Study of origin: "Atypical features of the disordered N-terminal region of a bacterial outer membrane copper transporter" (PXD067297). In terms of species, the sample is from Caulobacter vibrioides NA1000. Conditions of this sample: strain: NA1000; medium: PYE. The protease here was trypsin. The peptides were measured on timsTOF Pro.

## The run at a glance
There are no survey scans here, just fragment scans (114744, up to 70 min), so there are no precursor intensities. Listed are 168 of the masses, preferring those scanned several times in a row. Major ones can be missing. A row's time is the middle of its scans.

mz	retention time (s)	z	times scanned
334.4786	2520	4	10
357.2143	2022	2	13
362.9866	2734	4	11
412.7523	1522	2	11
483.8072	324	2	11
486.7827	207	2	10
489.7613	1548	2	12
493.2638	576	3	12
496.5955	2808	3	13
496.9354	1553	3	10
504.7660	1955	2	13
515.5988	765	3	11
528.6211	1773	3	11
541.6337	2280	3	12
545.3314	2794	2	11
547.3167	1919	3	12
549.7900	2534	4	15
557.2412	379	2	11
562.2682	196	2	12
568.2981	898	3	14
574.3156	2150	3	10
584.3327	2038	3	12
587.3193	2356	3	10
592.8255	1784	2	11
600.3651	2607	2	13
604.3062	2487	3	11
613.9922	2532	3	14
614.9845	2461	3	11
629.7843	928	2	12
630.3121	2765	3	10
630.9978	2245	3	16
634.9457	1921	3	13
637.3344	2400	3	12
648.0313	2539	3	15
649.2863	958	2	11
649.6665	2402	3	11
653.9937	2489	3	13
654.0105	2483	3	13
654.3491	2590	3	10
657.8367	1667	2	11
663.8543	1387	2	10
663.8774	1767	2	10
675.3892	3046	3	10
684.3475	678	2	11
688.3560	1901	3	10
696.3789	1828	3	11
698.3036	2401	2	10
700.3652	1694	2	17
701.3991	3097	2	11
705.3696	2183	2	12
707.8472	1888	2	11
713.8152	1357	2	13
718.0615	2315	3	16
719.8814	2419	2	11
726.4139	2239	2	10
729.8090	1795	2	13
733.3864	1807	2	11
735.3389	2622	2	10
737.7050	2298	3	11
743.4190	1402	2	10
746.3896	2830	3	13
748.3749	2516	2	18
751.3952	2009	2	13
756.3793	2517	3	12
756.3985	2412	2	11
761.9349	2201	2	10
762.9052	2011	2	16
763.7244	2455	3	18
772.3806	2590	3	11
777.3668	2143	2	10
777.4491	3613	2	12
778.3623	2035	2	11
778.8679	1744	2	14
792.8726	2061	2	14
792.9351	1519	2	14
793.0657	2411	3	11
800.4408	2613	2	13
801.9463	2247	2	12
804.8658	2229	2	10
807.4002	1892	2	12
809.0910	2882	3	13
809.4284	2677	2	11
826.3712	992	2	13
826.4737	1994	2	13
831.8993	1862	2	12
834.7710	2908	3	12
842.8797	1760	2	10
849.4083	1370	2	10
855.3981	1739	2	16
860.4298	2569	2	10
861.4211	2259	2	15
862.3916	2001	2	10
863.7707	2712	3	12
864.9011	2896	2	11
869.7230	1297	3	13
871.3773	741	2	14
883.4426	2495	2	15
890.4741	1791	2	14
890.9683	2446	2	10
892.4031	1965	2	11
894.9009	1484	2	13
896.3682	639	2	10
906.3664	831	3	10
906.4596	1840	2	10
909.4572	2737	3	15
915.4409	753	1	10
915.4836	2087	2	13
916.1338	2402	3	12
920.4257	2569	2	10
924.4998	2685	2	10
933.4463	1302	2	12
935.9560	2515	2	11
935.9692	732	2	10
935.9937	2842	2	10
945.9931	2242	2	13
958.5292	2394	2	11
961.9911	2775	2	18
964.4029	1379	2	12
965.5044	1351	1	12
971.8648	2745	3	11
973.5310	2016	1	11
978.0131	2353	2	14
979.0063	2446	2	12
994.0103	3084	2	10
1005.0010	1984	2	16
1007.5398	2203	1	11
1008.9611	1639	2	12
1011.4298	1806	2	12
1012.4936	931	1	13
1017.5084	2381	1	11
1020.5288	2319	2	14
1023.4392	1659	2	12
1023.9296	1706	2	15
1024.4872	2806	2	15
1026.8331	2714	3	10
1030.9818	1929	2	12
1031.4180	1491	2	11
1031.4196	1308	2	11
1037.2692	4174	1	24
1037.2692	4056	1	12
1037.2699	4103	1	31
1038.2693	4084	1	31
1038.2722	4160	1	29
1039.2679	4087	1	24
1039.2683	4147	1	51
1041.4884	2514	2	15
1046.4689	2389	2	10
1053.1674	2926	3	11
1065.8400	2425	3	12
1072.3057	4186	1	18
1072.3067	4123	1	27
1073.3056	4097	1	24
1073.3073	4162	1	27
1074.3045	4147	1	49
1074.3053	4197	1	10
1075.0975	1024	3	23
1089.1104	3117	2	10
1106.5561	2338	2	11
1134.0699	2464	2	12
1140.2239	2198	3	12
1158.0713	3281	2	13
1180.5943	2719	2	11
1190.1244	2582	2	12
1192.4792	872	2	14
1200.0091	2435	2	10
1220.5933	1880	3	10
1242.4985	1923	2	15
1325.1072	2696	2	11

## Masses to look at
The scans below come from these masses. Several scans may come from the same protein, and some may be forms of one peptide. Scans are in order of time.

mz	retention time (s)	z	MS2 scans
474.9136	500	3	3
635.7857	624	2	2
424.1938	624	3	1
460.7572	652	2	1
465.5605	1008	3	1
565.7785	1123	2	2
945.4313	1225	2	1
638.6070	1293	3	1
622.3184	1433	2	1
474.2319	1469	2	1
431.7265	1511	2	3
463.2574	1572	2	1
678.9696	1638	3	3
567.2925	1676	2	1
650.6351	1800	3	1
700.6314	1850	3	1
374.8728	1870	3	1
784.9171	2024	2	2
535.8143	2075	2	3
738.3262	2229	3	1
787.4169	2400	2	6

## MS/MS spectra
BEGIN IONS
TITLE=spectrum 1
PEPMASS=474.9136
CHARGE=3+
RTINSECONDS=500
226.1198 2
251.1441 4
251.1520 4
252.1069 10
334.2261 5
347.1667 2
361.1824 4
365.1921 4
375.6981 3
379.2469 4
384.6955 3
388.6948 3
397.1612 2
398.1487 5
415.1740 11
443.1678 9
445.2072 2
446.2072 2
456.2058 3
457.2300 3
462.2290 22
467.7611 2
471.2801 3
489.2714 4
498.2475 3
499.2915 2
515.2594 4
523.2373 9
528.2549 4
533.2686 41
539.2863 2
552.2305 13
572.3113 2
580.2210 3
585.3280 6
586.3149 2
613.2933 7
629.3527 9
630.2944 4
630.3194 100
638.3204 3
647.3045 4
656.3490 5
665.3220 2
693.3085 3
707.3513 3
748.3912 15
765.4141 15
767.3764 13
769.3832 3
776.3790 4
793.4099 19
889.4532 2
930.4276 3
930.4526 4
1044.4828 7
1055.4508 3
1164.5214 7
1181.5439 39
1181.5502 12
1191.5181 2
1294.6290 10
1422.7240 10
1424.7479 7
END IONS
Sequences that fit:
  KIHNYHPATGER (confidence 99%)
Source protein: D-xylonolactone lactonase (xylC, Q9A9Z1)
Ions assigned:
630.3194	y6
533.2686	y5
1181.5439	y10
462.2290	y4
793.4099	b6
765.4141	a6
552.2305	internal-HNYH
767.3764	y7
415.1740	internal-HNY
1294.6290	y11
252.1069	internal-HN
1422.7240	precursor
1044.4828	y9
613.2933	y6-NH3
1164.5214	y10-NH3
656.3490	b5
776.3790	b6-NH3
361.1824	y3
251.1520	internal-IH
515.2594	y5-H2O
379.2469	b3
365.1921	internal-IHN
528.2549	internal-IHNY
930.4526	y8
456.2058	internal-PATGE
388.6948	b6-NH3++
445.2072	y4-NH3

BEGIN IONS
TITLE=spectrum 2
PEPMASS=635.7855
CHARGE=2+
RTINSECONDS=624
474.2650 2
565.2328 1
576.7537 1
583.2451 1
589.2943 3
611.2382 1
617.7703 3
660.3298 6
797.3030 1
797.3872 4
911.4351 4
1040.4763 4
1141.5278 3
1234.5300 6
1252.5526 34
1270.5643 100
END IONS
Sequences that fit:
  ETENHADLADR (confidence 99%)
Source protein: RNA polymerase-binding transcription factor DksA (dksA, B8H0C0)
Ions assigned:
1270.5643	precursor
660.3298	y6
797.3872	y7
911.4351	y8
1040.4763	y9
1141.5278	y10
589.2943	y5
474.2650	y4
611.2382	b5
583.2451	a5
797.3030	b7

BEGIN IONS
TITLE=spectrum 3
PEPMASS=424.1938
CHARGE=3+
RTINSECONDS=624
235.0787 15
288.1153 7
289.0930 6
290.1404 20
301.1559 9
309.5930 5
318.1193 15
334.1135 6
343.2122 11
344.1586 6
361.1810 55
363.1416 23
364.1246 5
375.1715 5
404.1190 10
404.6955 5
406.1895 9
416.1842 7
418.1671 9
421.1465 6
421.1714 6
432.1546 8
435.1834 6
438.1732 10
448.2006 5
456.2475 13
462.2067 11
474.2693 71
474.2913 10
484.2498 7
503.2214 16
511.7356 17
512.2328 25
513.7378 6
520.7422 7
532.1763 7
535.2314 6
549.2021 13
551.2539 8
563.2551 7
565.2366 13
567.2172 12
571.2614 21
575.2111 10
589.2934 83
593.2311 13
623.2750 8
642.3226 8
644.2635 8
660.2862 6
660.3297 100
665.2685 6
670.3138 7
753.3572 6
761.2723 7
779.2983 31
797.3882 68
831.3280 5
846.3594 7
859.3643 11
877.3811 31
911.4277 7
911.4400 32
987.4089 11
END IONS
The same neutral mass as scan 2, at another charge and at about the same time. The peaks in common include scan 2's y4, y5, y6, y7 and y8.
Sequences that fit:
  ETENHADLADR (confidence 99%)
Source protein: RNA polymerase-binding transcription factor DksA (dksA, B8H0C0)
Ions assigned:
660.3297	y6
589.2934	y5
474.2693	y4
797.3882	y7
361.1810	y3
779.2983	b7-H2O
512.2328	y9-NH3++
571.2614	y10++
290.1404	y2
511.7356	y9-H2O++
593.2311	b5-H2O
456.2475	y4-H2O
438.1732	internal-NHAD
642.3226	y6-H2O
520.7422	y9++
911.4277	y8
344.1586	y3-NH3

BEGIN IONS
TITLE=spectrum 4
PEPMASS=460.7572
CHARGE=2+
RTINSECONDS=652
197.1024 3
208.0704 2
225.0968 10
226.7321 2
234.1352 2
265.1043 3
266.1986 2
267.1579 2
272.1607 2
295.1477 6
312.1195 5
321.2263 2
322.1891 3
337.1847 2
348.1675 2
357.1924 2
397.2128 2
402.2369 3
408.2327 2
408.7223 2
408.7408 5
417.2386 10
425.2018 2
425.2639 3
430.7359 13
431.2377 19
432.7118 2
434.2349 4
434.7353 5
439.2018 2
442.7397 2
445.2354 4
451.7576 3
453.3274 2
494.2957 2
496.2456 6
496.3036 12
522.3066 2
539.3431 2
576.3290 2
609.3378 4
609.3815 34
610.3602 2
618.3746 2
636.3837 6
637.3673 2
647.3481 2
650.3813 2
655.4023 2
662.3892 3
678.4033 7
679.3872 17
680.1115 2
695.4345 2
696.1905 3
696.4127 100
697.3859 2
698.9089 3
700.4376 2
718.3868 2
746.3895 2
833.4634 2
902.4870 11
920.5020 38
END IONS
Sequences that fit:
  SHSLALHR (confidence 99%)
Source protein: E1-E2 cation pump ATPase fixI (fixI, A0A0H3C6P0)
Ions assigned:
696.4127	y6
920.5020	precursor
609.3815	y5
679.3872	y6-NH3
496.3036	y4
225.0968	b2
417.2386	y7++
678.4033	y6-H2O
295.1477	y2-NH3
496.2456	b5
609.3378	b6
197.1024	a2
451.7576	precursor-H2O++
425.2639	y3
408.7223	y7-NH3++
272.1607	internal-SLA
408.2327	y3-NH3
746.3895	b7
833.4634	y7

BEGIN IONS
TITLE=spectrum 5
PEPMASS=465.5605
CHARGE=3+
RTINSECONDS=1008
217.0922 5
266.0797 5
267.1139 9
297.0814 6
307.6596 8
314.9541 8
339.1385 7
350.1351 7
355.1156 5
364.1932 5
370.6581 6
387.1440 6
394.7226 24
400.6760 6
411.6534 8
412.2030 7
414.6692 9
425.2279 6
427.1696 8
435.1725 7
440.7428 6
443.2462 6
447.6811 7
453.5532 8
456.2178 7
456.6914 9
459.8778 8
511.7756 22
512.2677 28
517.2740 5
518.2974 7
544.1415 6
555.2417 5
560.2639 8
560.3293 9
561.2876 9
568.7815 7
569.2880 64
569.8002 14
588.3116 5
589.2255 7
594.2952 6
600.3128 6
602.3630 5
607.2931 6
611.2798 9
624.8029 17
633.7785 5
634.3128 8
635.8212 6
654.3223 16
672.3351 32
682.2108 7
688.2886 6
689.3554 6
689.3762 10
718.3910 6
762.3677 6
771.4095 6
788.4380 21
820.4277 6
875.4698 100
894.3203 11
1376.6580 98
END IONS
Sequences that fit:
  QEDFSVETQRR (confidence 99%)
Source protein: Lipoprotein (CCNA_02597, A0A0H3C9H7)
Ions assigned:
875.4698	y7
569.2880	y9++
672.3351	y5-NH3
394.7226	y6++
511.7756	y8++
788.4380	y6
624.8029	y10-H2O++
689.3762	y5
560.3293	y4
459.8778	precursor-NH3+++
350.1351	internal-DFS
589.2255	b5-H2O
688.2886	b6-H2O
771.4095	y6-NH3

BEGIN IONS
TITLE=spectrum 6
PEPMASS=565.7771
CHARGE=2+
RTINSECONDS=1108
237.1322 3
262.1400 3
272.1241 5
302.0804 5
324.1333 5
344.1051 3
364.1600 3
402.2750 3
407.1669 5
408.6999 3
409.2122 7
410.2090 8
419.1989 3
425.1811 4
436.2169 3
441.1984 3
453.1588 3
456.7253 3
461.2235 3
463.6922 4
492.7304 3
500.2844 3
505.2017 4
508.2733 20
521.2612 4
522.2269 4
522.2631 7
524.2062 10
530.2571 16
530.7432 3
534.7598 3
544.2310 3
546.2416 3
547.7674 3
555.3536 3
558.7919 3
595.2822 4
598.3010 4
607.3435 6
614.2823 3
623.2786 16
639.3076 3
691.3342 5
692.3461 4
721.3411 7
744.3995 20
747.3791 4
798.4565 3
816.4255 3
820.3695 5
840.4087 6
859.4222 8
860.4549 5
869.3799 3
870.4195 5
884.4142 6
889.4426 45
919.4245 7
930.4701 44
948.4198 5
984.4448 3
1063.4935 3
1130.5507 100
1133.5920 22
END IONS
Sequences that fit:
  AEADHVVFDK (confidence 99%)
Source protein: E1-E2 cation pump ATPase fixI (fixI, A0A0H3C6P0)
Ions assigned:
1130.5507	precursor
930.4701	y8
508.2733	y4
744.3995	y6
530.2571	y9++
623.2786	b6
524.2062	b5
859.4222	y7
409.2122	y3
607.3435	y5
272.1241	b3
521.2612	y9-H2O++
595.2822	a6
492.7304	b9++
984.4448	b9
456.7253	y8-H2O++
262.1400	y2

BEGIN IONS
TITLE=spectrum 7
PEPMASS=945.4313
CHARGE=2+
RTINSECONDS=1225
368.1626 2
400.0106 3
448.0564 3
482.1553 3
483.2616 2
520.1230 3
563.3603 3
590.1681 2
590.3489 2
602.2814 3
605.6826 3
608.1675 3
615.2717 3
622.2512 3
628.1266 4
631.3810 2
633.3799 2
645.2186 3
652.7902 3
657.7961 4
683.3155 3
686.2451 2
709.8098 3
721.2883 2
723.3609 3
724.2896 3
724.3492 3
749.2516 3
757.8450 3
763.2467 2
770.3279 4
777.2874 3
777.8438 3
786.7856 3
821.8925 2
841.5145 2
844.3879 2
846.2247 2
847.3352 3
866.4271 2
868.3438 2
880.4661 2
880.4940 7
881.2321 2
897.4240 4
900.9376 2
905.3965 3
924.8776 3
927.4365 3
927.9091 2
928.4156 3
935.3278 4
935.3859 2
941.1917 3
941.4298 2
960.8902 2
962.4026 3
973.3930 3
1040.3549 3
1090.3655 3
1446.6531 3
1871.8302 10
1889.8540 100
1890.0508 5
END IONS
Sequences that fit: none found

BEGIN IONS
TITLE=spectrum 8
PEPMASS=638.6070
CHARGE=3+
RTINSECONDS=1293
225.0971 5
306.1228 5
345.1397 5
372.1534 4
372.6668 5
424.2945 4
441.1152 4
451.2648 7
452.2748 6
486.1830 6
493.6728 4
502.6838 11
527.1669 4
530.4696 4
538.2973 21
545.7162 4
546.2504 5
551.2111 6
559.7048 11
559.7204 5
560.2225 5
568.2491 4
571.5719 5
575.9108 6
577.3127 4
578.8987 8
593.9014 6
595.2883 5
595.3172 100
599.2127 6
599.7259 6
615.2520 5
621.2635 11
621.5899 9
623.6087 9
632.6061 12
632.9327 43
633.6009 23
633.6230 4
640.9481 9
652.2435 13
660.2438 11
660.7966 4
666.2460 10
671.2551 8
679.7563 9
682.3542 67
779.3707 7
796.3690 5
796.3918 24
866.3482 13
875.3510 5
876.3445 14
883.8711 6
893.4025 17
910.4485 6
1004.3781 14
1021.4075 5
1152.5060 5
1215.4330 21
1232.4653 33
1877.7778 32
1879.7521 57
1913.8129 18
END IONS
Sequences that fit:
  FGTMHDGEENNSGSLYR (confidence 99%)
Source protein: D-xylonolactone lactonase (xylC, Q9A9Z1)
Ions assigned:
595.3172	y5
682.3542	y6
632.9327	precursor-NH3+++
1232.4653	b11
796.3918	y7
538.2973	y4
1215.4330	b11-NH3
1913.8129	precursor
893.4025	y8-NH3
1004.3781	b9
632.6061	precursor-H2O+++
660.2438	b12++
502.6838	b9++
679.7563	b13-H2O++
671.2551	b6-H2O
779.3707	y7-NH3
451.2648	y3
883.8711	y16++
551.2111	b10-NH3++
910.4485	y8
345.1397	b6++
560.2225	b10++ isotope
559.7204	b10++
875.3510	b8
577.3127	y5-H2O

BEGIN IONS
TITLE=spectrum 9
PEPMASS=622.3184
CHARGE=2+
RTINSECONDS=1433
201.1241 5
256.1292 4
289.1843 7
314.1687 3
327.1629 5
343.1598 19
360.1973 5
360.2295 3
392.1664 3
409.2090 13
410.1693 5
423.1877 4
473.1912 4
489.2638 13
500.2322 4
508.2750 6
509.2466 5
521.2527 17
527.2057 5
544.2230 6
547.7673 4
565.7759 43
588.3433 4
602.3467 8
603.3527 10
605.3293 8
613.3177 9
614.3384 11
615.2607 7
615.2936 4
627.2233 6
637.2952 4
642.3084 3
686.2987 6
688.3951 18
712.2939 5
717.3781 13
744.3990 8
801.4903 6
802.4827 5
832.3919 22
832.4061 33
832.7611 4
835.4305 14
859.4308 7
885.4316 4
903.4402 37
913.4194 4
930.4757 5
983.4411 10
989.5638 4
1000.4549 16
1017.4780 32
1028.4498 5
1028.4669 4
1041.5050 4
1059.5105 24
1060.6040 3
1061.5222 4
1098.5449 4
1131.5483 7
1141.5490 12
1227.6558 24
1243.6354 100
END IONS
Against scan 6, this peptide measures about 113.08 Da heavier. Shared peaks include that scan's y3, y4, y6, y7 and y8. Shifted by that mass: that scan's b5 to 637.2952 (b6 here).
Sequences that fit:
  LAEADHVVFDK (confidence 99%)
Source protein: E1-E2 cation pump ATPase fixI (fixI, A0A0H3C6P0)
Ions assigned:
1243.6354	precursor
565.7759	y10++
1059.5105	y9
521.2527	y9-H2O++
835.4305	b8
409.2090	y3
613.3177	precursor-H2O++
744.3990	y6
859.4308	y7
508.2750	y4
930.4757	y8
637.2952	b6
500.2322	b5
1041.5050	y9-H2O
314.1687	b3

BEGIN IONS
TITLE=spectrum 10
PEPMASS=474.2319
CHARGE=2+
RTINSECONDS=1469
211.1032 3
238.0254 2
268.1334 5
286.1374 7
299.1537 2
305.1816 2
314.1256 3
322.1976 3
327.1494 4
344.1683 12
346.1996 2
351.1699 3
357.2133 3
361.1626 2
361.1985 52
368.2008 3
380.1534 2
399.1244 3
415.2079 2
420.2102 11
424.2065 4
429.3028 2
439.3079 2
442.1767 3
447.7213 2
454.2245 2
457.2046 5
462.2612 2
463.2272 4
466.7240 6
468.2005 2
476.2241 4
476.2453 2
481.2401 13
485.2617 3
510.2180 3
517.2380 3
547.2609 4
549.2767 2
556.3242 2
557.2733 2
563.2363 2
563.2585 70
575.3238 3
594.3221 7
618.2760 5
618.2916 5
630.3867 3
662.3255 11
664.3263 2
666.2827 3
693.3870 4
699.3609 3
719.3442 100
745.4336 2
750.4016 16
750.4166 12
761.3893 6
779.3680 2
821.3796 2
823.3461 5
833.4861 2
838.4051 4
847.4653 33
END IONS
Sequences that fit:
  EVGVSDWR (confidence 99%)
Source protein: E1-E2 cation pump ATPase fixI (fixI, A0A0H3C6P0)
Ions assigned:
719.3442	y6
563.2585	y4
361.1985	y2
344.1683	y2-NH3
662.3255	y5
286.1374	b3
268.1334	b3-H2O
476.2241	y3
351.1699	y6-H2O++
454.2245	b5-H2O
Probable second peptide in the scan: VPGVLYGGGK/2 at m/z 473.77, with y5 481.2401, y6 594.3221, y7 693.3870, y8 750.4166, y9 847.4653

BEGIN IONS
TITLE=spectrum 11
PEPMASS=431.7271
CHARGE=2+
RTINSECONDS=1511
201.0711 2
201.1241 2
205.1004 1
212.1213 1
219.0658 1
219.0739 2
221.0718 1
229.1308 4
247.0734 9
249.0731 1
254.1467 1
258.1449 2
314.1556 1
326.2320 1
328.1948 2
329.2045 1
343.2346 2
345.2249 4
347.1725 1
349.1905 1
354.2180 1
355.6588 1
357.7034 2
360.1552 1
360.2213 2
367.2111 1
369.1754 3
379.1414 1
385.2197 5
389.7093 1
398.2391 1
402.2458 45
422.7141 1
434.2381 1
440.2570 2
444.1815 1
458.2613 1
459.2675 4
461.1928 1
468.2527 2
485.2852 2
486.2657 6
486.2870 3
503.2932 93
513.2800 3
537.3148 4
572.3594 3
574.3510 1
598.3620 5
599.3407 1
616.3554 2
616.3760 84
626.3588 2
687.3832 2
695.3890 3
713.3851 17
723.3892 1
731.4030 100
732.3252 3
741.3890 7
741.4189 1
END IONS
Sequences that fit:
  MDLTGVAR (confidence 99%)
Source protein: D-xylonolactone lactonase (xylC, Q9A9Z1)
Ions assigned:
731.4030	y7
503.2932	y5
616.3760	y6
402.2458	y4
713.3851	y7-H2O
247.0734	b2
486.2657	y5-NH3
598.3620	y6-H2O
385.2197	y4-NH3
345.2249	y3
229.1308	y2-NH3
258.1449	internal-TGV
485.2852	y5-H2O
328.1948	y3-NH3
360.1552	b3
422.7141	precursor-H2O++

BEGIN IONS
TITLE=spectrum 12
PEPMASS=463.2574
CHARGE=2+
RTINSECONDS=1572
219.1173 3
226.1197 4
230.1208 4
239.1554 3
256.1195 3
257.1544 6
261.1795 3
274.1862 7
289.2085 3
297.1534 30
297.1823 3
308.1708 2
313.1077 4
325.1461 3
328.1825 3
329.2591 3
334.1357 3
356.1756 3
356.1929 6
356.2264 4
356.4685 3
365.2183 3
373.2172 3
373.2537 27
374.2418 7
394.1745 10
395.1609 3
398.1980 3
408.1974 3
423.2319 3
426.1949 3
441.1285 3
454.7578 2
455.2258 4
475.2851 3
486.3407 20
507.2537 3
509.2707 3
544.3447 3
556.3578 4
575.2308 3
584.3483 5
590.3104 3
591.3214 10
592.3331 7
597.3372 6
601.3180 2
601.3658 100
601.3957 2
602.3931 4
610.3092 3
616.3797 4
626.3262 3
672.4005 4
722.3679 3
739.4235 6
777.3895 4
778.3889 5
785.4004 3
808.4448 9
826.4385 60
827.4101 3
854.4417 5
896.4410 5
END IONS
Sequences that fit:
  VD[Dehydrated]GADLVVR (confidence 90%)
Source protein: Lipoprotein (CCNA_02597, A0A0H3C9H7)
Ions assigned:
601.3658	y5
826.4385	y8
297.1534	a4
373.2537	y3
486.3407	y4
274.1862	y2
226.1197	a3
672.4005	y6
356.2264	y3-NH3
365.2183	y7++
328.1825	internal-DLV
325.1461	b4

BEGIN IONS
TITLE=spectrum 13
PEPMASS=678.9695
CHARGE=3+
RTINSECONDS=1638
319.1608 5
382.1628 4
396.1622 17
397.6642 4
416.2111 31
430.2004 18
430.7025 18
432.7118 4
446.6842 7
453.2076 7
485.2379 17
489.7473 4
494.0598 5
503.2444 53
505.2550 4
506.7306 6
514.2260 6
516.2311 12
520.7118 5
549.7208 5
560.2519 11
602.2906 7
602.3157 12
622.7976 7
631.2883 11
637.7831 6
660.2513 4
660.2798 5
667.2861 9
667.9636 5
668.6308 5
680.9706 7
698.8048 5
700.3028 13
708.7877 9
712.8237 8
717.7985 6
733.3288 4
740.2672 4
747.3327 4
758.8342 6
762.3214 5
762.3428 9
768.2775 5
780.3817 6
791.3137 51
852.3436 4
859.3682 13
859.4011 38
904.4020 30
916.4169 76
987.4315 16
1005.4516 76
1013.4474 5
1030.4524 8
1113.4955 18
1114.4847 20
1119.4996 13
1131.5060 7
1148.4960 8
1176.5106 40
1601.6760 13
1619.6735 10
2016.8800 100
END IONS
Sequences that fit:
  MDRDIC[Carbamidomethyl]ITNGPC[Carbamidomethyl]VSPDGK (confidence 99%)
Source protein: D-xylonolactone lactonase (xylC, Q9A9Z1)
Ions assigned:
916.4169	y9
1005.4516	b8
503.2444	y5
791.3137	b6
1176.5106	b10
859.4011	y8
416.2111	y4
904.4020	b7
1114.4847	y11-NH3
1113.4955	y11-H2O
430.7025	y8++ isotope
430.2004	y8++
396.1622	b6++
485.2379	y5-H2O
987.4315	b8-H2O
1119.4996	b9
1601.6760	b14-H2O
602.3157	y6
560.2519	b9++
631.2883	b5
1619.6735	b14
762.3428	y7
708.7877	b12-NH3++
1030.4524	y10
1131.5060	y11
622.7976	y12++
506.7306	y10-H2O++
1013.4474	y10-NH3
319.1608	y3

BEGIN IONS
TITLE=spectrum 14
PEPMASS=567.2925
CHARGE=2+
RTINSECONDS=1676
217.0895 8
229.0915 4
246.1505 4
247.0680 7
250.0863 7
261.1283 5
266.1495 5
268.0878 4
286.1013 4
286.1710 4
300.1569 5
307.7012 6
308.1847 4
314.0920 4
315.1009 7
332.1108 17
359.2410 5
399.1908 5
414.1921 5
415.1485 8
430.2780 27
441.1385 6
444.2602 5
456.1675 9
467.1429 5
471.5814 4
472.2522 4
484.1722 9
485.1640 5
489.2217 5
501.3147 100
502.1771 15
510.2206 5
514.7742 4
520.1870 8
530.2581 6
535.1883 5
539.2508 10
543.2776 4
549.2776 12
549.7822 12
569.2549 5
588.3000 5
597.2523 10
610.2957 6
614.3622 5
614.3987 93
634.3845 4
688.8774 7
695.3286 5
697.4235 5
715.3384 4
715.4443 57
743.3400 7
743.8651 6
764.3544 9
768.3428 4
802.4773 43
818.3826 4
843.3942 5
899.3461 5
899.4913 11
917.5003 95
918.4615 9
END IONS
Sequences that fit:
  SEDSTLAAIAR (confidence 99%)
Source protein: E1-E2 cation pump ATPase fixI (fixI, A0A0H3C6P0)
Ions assigned:
501.3147	y5
917.5003	y9
614.3987	y6
715.4443	y7
802.4773	y8
430.2780	y4
332.1108	b3
502.1771	b5-H2O
899.4913	y9-H2O
520.1870	b5
307.7012	y6++
359.2410	y3
514.7742	y10-H2O++

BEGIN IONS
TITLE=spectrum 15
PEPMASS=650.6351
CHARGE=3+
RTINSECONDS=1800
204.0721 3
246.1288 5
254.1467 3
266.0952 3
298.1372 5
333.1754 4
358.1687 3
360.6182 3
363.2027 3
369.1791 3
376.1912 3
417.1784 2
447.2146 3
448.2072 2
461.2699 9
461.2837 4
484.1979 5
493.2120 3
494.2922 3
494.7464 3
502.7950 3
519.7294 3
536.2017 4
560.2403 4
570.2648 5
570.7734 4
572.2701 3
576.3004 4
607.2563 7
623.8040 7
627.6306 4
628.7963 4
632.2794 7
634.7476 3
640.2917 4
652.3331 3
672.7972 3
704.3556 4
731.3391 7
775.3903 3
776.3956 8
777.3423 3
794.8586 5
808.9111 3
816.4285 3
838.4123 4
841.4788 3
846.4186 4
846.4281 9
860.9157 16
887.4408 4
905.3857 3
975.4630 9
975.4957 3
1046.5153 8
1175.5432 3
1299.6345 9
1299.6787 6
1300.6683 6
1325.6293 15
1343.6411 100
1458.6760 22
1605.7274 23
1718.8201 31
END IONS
Sequences that fit:
  AC[Carbamidomethyl]LFDPAEAEAAQDKEGK (confidence 99%)
Source protein: E1-E2 cation pump ATPase fixI (fixI, A0A0H3C6P0)
Ions assigned:
1343.6411	y13
1718.8201	y16
1605.7274	y15
1458.6760	y14
1325.6293	y13-H2O
975.4630	y9
846.4281	y8
461.2699	y4
1046.5153	y10
607.2563	b5
623.8040	y12++
794.8586	y15-NH3++
298.1372	internal-PAE
704.3556	y6
576.3004	y5
333.1754	y3
1175.5432	y11
369.1791	internal-PAEA
775.3903	y7

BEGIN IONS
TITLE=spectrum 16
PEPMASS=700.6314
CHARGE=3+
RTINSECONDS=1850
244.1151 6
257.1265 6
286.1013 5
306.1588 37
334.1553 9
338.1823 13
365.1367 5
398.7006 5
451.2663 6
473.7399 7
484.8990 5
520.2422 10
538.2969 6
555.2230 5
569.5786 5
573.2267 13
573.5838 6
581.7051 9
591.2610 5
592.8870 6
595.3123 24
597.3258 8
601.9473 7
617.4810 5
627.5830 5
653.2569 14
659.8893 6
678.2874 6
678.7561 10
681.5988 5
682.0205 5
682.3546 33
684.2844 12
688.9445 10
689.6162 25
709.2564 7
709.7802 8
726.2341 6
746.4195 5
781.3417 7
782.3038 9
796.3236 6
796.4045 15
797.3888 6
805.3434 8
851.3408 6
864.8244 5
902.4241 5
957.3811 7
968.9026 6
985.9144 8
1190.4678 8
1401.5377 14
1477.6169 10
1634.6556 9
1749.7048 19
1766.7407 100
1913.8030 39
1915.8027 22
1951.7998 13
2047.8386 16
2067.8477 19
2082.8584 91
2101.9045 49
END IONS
Relative to scan 8, this peptide measures about 186.07 Da heavier. Recurring here: that scan's y3, y4, y5, y6 and y7. Shifted by that mass: scan 8's b9 to 1190.4678 (b10 here).
Sequences that fit:
  WFGTMHDGEENNSGSLYR (confidence 99%)
Source protein: D-xylonolactone lactonase (xylC, Q9A9Z1)
Ions assigned:
1766.7407	y16
1913.8030	y17
306.1588	a2
682.3546	y6
595.3123	y5
1749.7048	y16-NH3
796.4045	y7
1401.5377	b12-NH3
338.1823	y2
1477.6169	y13
520.2422	y9++
334.1553	b2
1190.4678	b10
709.7802	b12++
796.3236	y14-NH3++
538.2969	y4
451.2663	y3
398.7006	y7++

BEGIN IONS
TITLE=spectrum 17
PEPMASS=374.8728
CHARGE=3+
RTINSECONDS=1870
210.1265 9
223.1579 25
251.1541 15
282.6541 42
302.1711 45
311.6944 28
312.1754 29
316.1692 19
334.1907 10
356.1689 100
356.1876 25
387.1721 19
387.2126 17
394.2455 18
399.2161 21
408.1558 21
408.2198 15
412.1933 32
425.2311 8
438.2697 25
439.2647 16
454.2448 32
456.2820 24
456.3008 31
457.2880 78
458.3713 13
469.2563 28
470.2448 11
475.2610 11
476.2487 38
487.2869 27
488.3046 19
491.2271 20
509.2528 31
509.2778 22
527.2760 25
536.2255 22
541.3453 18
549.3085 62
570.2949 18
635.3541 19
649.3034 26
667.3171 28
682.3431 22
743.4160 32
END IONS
Sequences that fit: not identified

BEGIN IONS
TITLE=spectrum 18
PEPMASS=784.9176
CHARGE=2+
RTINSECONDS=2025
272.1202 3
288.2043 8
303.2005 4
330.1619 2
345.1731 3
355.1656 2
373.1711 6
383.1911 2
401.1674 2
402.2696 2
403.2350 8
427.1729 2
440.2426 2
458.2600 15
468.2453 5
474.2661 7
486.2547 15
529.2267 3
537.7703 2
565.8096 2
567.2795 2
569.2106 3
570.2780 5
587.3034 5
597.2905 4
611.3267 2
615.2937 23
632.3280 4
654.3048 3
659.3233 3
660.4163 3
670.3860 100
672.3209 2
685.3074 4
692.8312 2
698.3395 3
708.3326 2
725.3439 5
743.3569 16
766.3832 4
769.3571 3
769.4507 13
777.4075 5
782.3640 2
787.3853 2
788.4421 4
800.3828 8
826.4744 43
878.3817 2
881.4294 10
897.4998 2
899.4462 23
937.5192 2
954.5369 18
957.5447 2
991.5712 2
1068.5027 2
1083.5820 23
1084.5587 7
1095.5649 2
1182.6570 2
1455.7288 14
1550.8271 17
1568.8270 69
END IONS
Sequences that fit:
  LTDGVEQGVPVADIR (confidence 99%)
Source protein: E1-E2 cation pump ATPase fixI (fixI, A0A0H3C6P0)
Ions assigned:
670.3860	y6
1568.8270	precursor
826.4744	y8
1083.5820	y10
899.4462	b9
615.2937	b6
954.5369	y9
743.3569	b7
458.2600	a5
486.2547	b5
1455.7288	y14
769.4507	y7
881.4294	b9-H2O
288.2043	y2
403.2350	y3
800.3828	b8
474.2661	y4
373.1711	internal-TDGV
725.3439	b7-H2O
587.3034	a6
468.2453	b5-H2O
597.2905	b6-H2O
937.5192	y9-NH3
782.3640	b8-H2O
1095.5649	b11
330.1619	b3
383.1911	internal-PVAD
611.3267	y12-H2O++
1182.6570	y11
401.1674	internal-DGVE

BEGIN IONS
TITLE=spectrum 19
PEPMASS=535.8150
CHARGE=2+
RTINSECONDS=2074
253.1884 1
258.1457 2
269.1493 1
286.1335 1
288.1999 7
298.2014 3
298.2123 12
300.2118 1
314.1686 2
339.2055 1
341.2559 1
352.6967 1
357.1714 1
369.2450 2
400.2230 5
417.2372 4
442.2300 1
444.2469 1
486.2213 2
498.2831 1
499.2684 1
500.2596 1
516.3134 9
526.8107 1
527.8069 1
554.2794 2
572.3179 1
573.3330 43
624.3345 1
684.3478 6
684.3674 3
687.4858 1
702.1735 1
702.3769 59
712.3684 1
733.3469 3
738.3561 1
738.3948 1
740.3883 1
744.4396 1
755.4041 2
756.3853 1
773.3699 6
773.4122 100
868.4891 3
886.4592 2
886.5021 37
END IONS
Sequences that fit:
  ALIAEGVELR (confidence 99%)
Source protein: Lipoprotein (CCNA_02597, A0A0H3C9H7)
Ions assigned:
773.4122	y7
702.3769	y6
573.3330	y5
886.5021	y8
298.2123	b3
516.3134	y4
288.1999	y2
400.2230	y3-NH3
684.3674	y6-H2O
868.4891	y8-H2O
314.1686	internal-IAE
369.2450	b4
755.4041	y7-H2O
756.3853	y7-NH3
341.2559	a4
498.2831	b5
526.8107	precursor-H2O++

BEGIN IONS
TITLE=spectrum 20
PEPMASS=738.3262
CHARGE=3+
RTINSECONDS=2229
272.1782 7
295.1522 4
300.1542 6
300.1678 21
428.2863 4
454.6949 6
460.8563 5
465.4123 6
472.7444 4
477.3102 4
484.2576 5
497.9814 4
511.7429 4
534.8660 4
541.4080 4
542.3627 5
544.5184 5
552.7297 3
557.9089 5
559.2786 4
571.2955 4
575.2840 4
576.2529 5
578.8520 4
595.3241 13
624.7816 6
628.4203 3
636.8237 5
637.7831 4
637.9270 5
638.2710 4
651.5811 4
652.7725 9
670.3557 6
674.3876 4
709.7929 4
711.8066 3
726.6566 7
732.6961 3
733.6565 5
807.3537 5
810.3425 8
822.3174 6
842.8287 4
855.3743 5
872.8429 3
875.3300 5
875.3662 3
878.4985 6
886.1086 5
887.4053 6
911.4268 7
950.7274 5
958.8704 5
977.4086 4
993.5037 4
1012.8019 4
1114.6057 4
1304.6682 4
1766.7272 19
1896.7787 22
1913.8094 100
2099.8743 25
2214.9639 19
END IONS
Relative to scan 16, the neutral mass is about 113.08 Da heavier. Recurring here: that scan's y5, y16 and y17.
Sequences that fit:
  LWFGTMHDGEENNSGSLYR (confidence 90%)
Source protein: D-xylonolactone lactonase (xylC, Q9A9Z1)
Ions assigned:
1913.8094	y17
2099.8743	y18
1896.7787	y17-NH3
300.1678	b2
1766.7272	y16
595.3241	y5
272.1782	a2
855.3743	y15++
576.2529	y10-NH3++
875.3662	y16-NH3++
872.8429	b16-H2O++

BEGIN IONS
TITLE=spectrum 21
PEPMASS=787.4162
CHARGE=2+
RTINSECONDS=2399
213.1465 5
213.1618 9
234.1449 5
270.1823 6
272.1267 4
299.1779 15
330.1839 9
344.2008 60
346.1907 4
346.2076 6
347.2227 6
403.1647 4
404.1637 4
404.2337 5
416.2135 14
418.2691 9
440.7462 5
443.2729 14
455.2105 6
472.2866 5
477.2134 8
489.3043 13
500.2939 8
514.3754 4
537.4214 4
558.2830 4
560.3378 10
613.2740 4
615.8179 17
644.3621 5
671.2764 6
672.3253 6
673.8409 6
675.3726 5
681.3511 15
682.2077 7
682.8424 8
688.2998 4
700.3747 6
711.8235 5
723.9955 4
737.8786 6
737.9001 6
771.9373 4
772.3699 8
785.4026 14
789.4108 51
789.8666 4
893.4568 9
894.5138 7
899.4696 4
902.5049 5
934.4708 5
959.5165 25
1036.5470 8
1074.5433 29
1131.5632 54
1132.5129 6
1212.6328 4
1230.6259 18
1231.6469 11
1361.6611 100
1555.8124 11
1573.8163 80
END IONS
Sequences that fit:
  VLMVGDGLNDAAALSK (confidence 99%)
Source protein: E1-E2 cation pump ATPase fixI (fixI, A0A0H3C6P0)
Ions assigned:
1361.6611	y14
344.2008	b3
1131.5632	y12
789.4108	y8
1074.5433	y11
959.5165	y10
1230.6259	y13
615.8179	y13++
681.3511	y14++
443.2729	b4
489.3043	y5
560.3378	y6
213.1618	b2
418.2691	y4
500.2939	b5
772.3699	y8-NH3
672.3253	b7
737.8786	y15++
347.2227	y3
234.1449	y2
902.5049	y9
675.3726	y7
272.1267	internal-VGD
899.4696	b9
403.1647	internal-MVGD
1212.6328	y13-H2O

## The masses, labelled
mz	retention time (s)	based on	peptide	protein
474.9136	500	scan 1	KIHNYHPATGER	xylC
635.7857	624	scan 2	ETENHADLADR	dksA
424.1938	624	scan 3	ETENHADLADR	dksA
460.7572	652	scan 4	SHSLALHR	fixI
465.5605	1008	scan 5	QEDFSVETQRR	Lipoprotein (A0A0H3C9H7)
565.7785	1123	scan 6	AEADHVVFDK	fixI
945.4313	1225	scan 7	no label	-
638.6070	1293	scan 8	FGTMHDGEENNSGSLYR	xylC
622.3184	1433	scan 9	LAEADHVVFDK	fixI
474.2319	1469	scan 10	EVGVSDWR	fixI
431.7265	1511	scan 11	MDLTGVAR	xylC
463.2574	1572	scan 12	VD[Dehydrated]GADLVVR	Lipoprotein (A0A0H3C9H7)
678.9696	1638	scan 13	MDRDIC[Carbamidomethyl]ITNGPC[Carbamidomethyl]VSPDGK	xylC
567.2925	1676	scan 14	SEDSTLAAIAR	fixI
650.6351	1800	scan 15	AC[Carbamidomethyl]LFDPAEAEAAQDKEGK	fixI
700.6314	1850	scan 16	WFGTMHDGEENNSGSLYR	xylC
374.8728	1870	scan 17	no label	-
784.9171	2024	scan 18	LTDGVEQGVPVADIR	fixI
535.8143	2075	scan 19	ALIAEGVELR	Lipoprotein (A0A0H3C9H7)
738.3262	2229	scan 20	LWFGTMHDGEENNSGSLYR	xylC
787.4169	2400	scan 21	VLMVGDGLNDAAALSK	fixI

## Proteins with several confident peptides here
- Scans 1, 8, 11, 13, 16 and 20: 6 peptides of D-xylonolactone lactonase (xylC, Q9A9Z1). These scans cover residues 35-46 and 110-154 of its 289 residues.
- Scans 4, 6, 9, 10, 14, 15, 18 and 21: 8 peptides of E1-E2 cation pump ATPase fixI (fixI, A0A0H3C6P0). These scans cover residues 2-9, 88-105, 249-263, 328-338, 433-443, 583-590 and 612-627 of its 724 residues.
- Scans 5, 12 and 19: 3 peptides of Lipoprotein (CCNA_02597, A0A0H3C9H7). These scans cover residues 49-57, 66-76 and 94-103 of its 126 residues.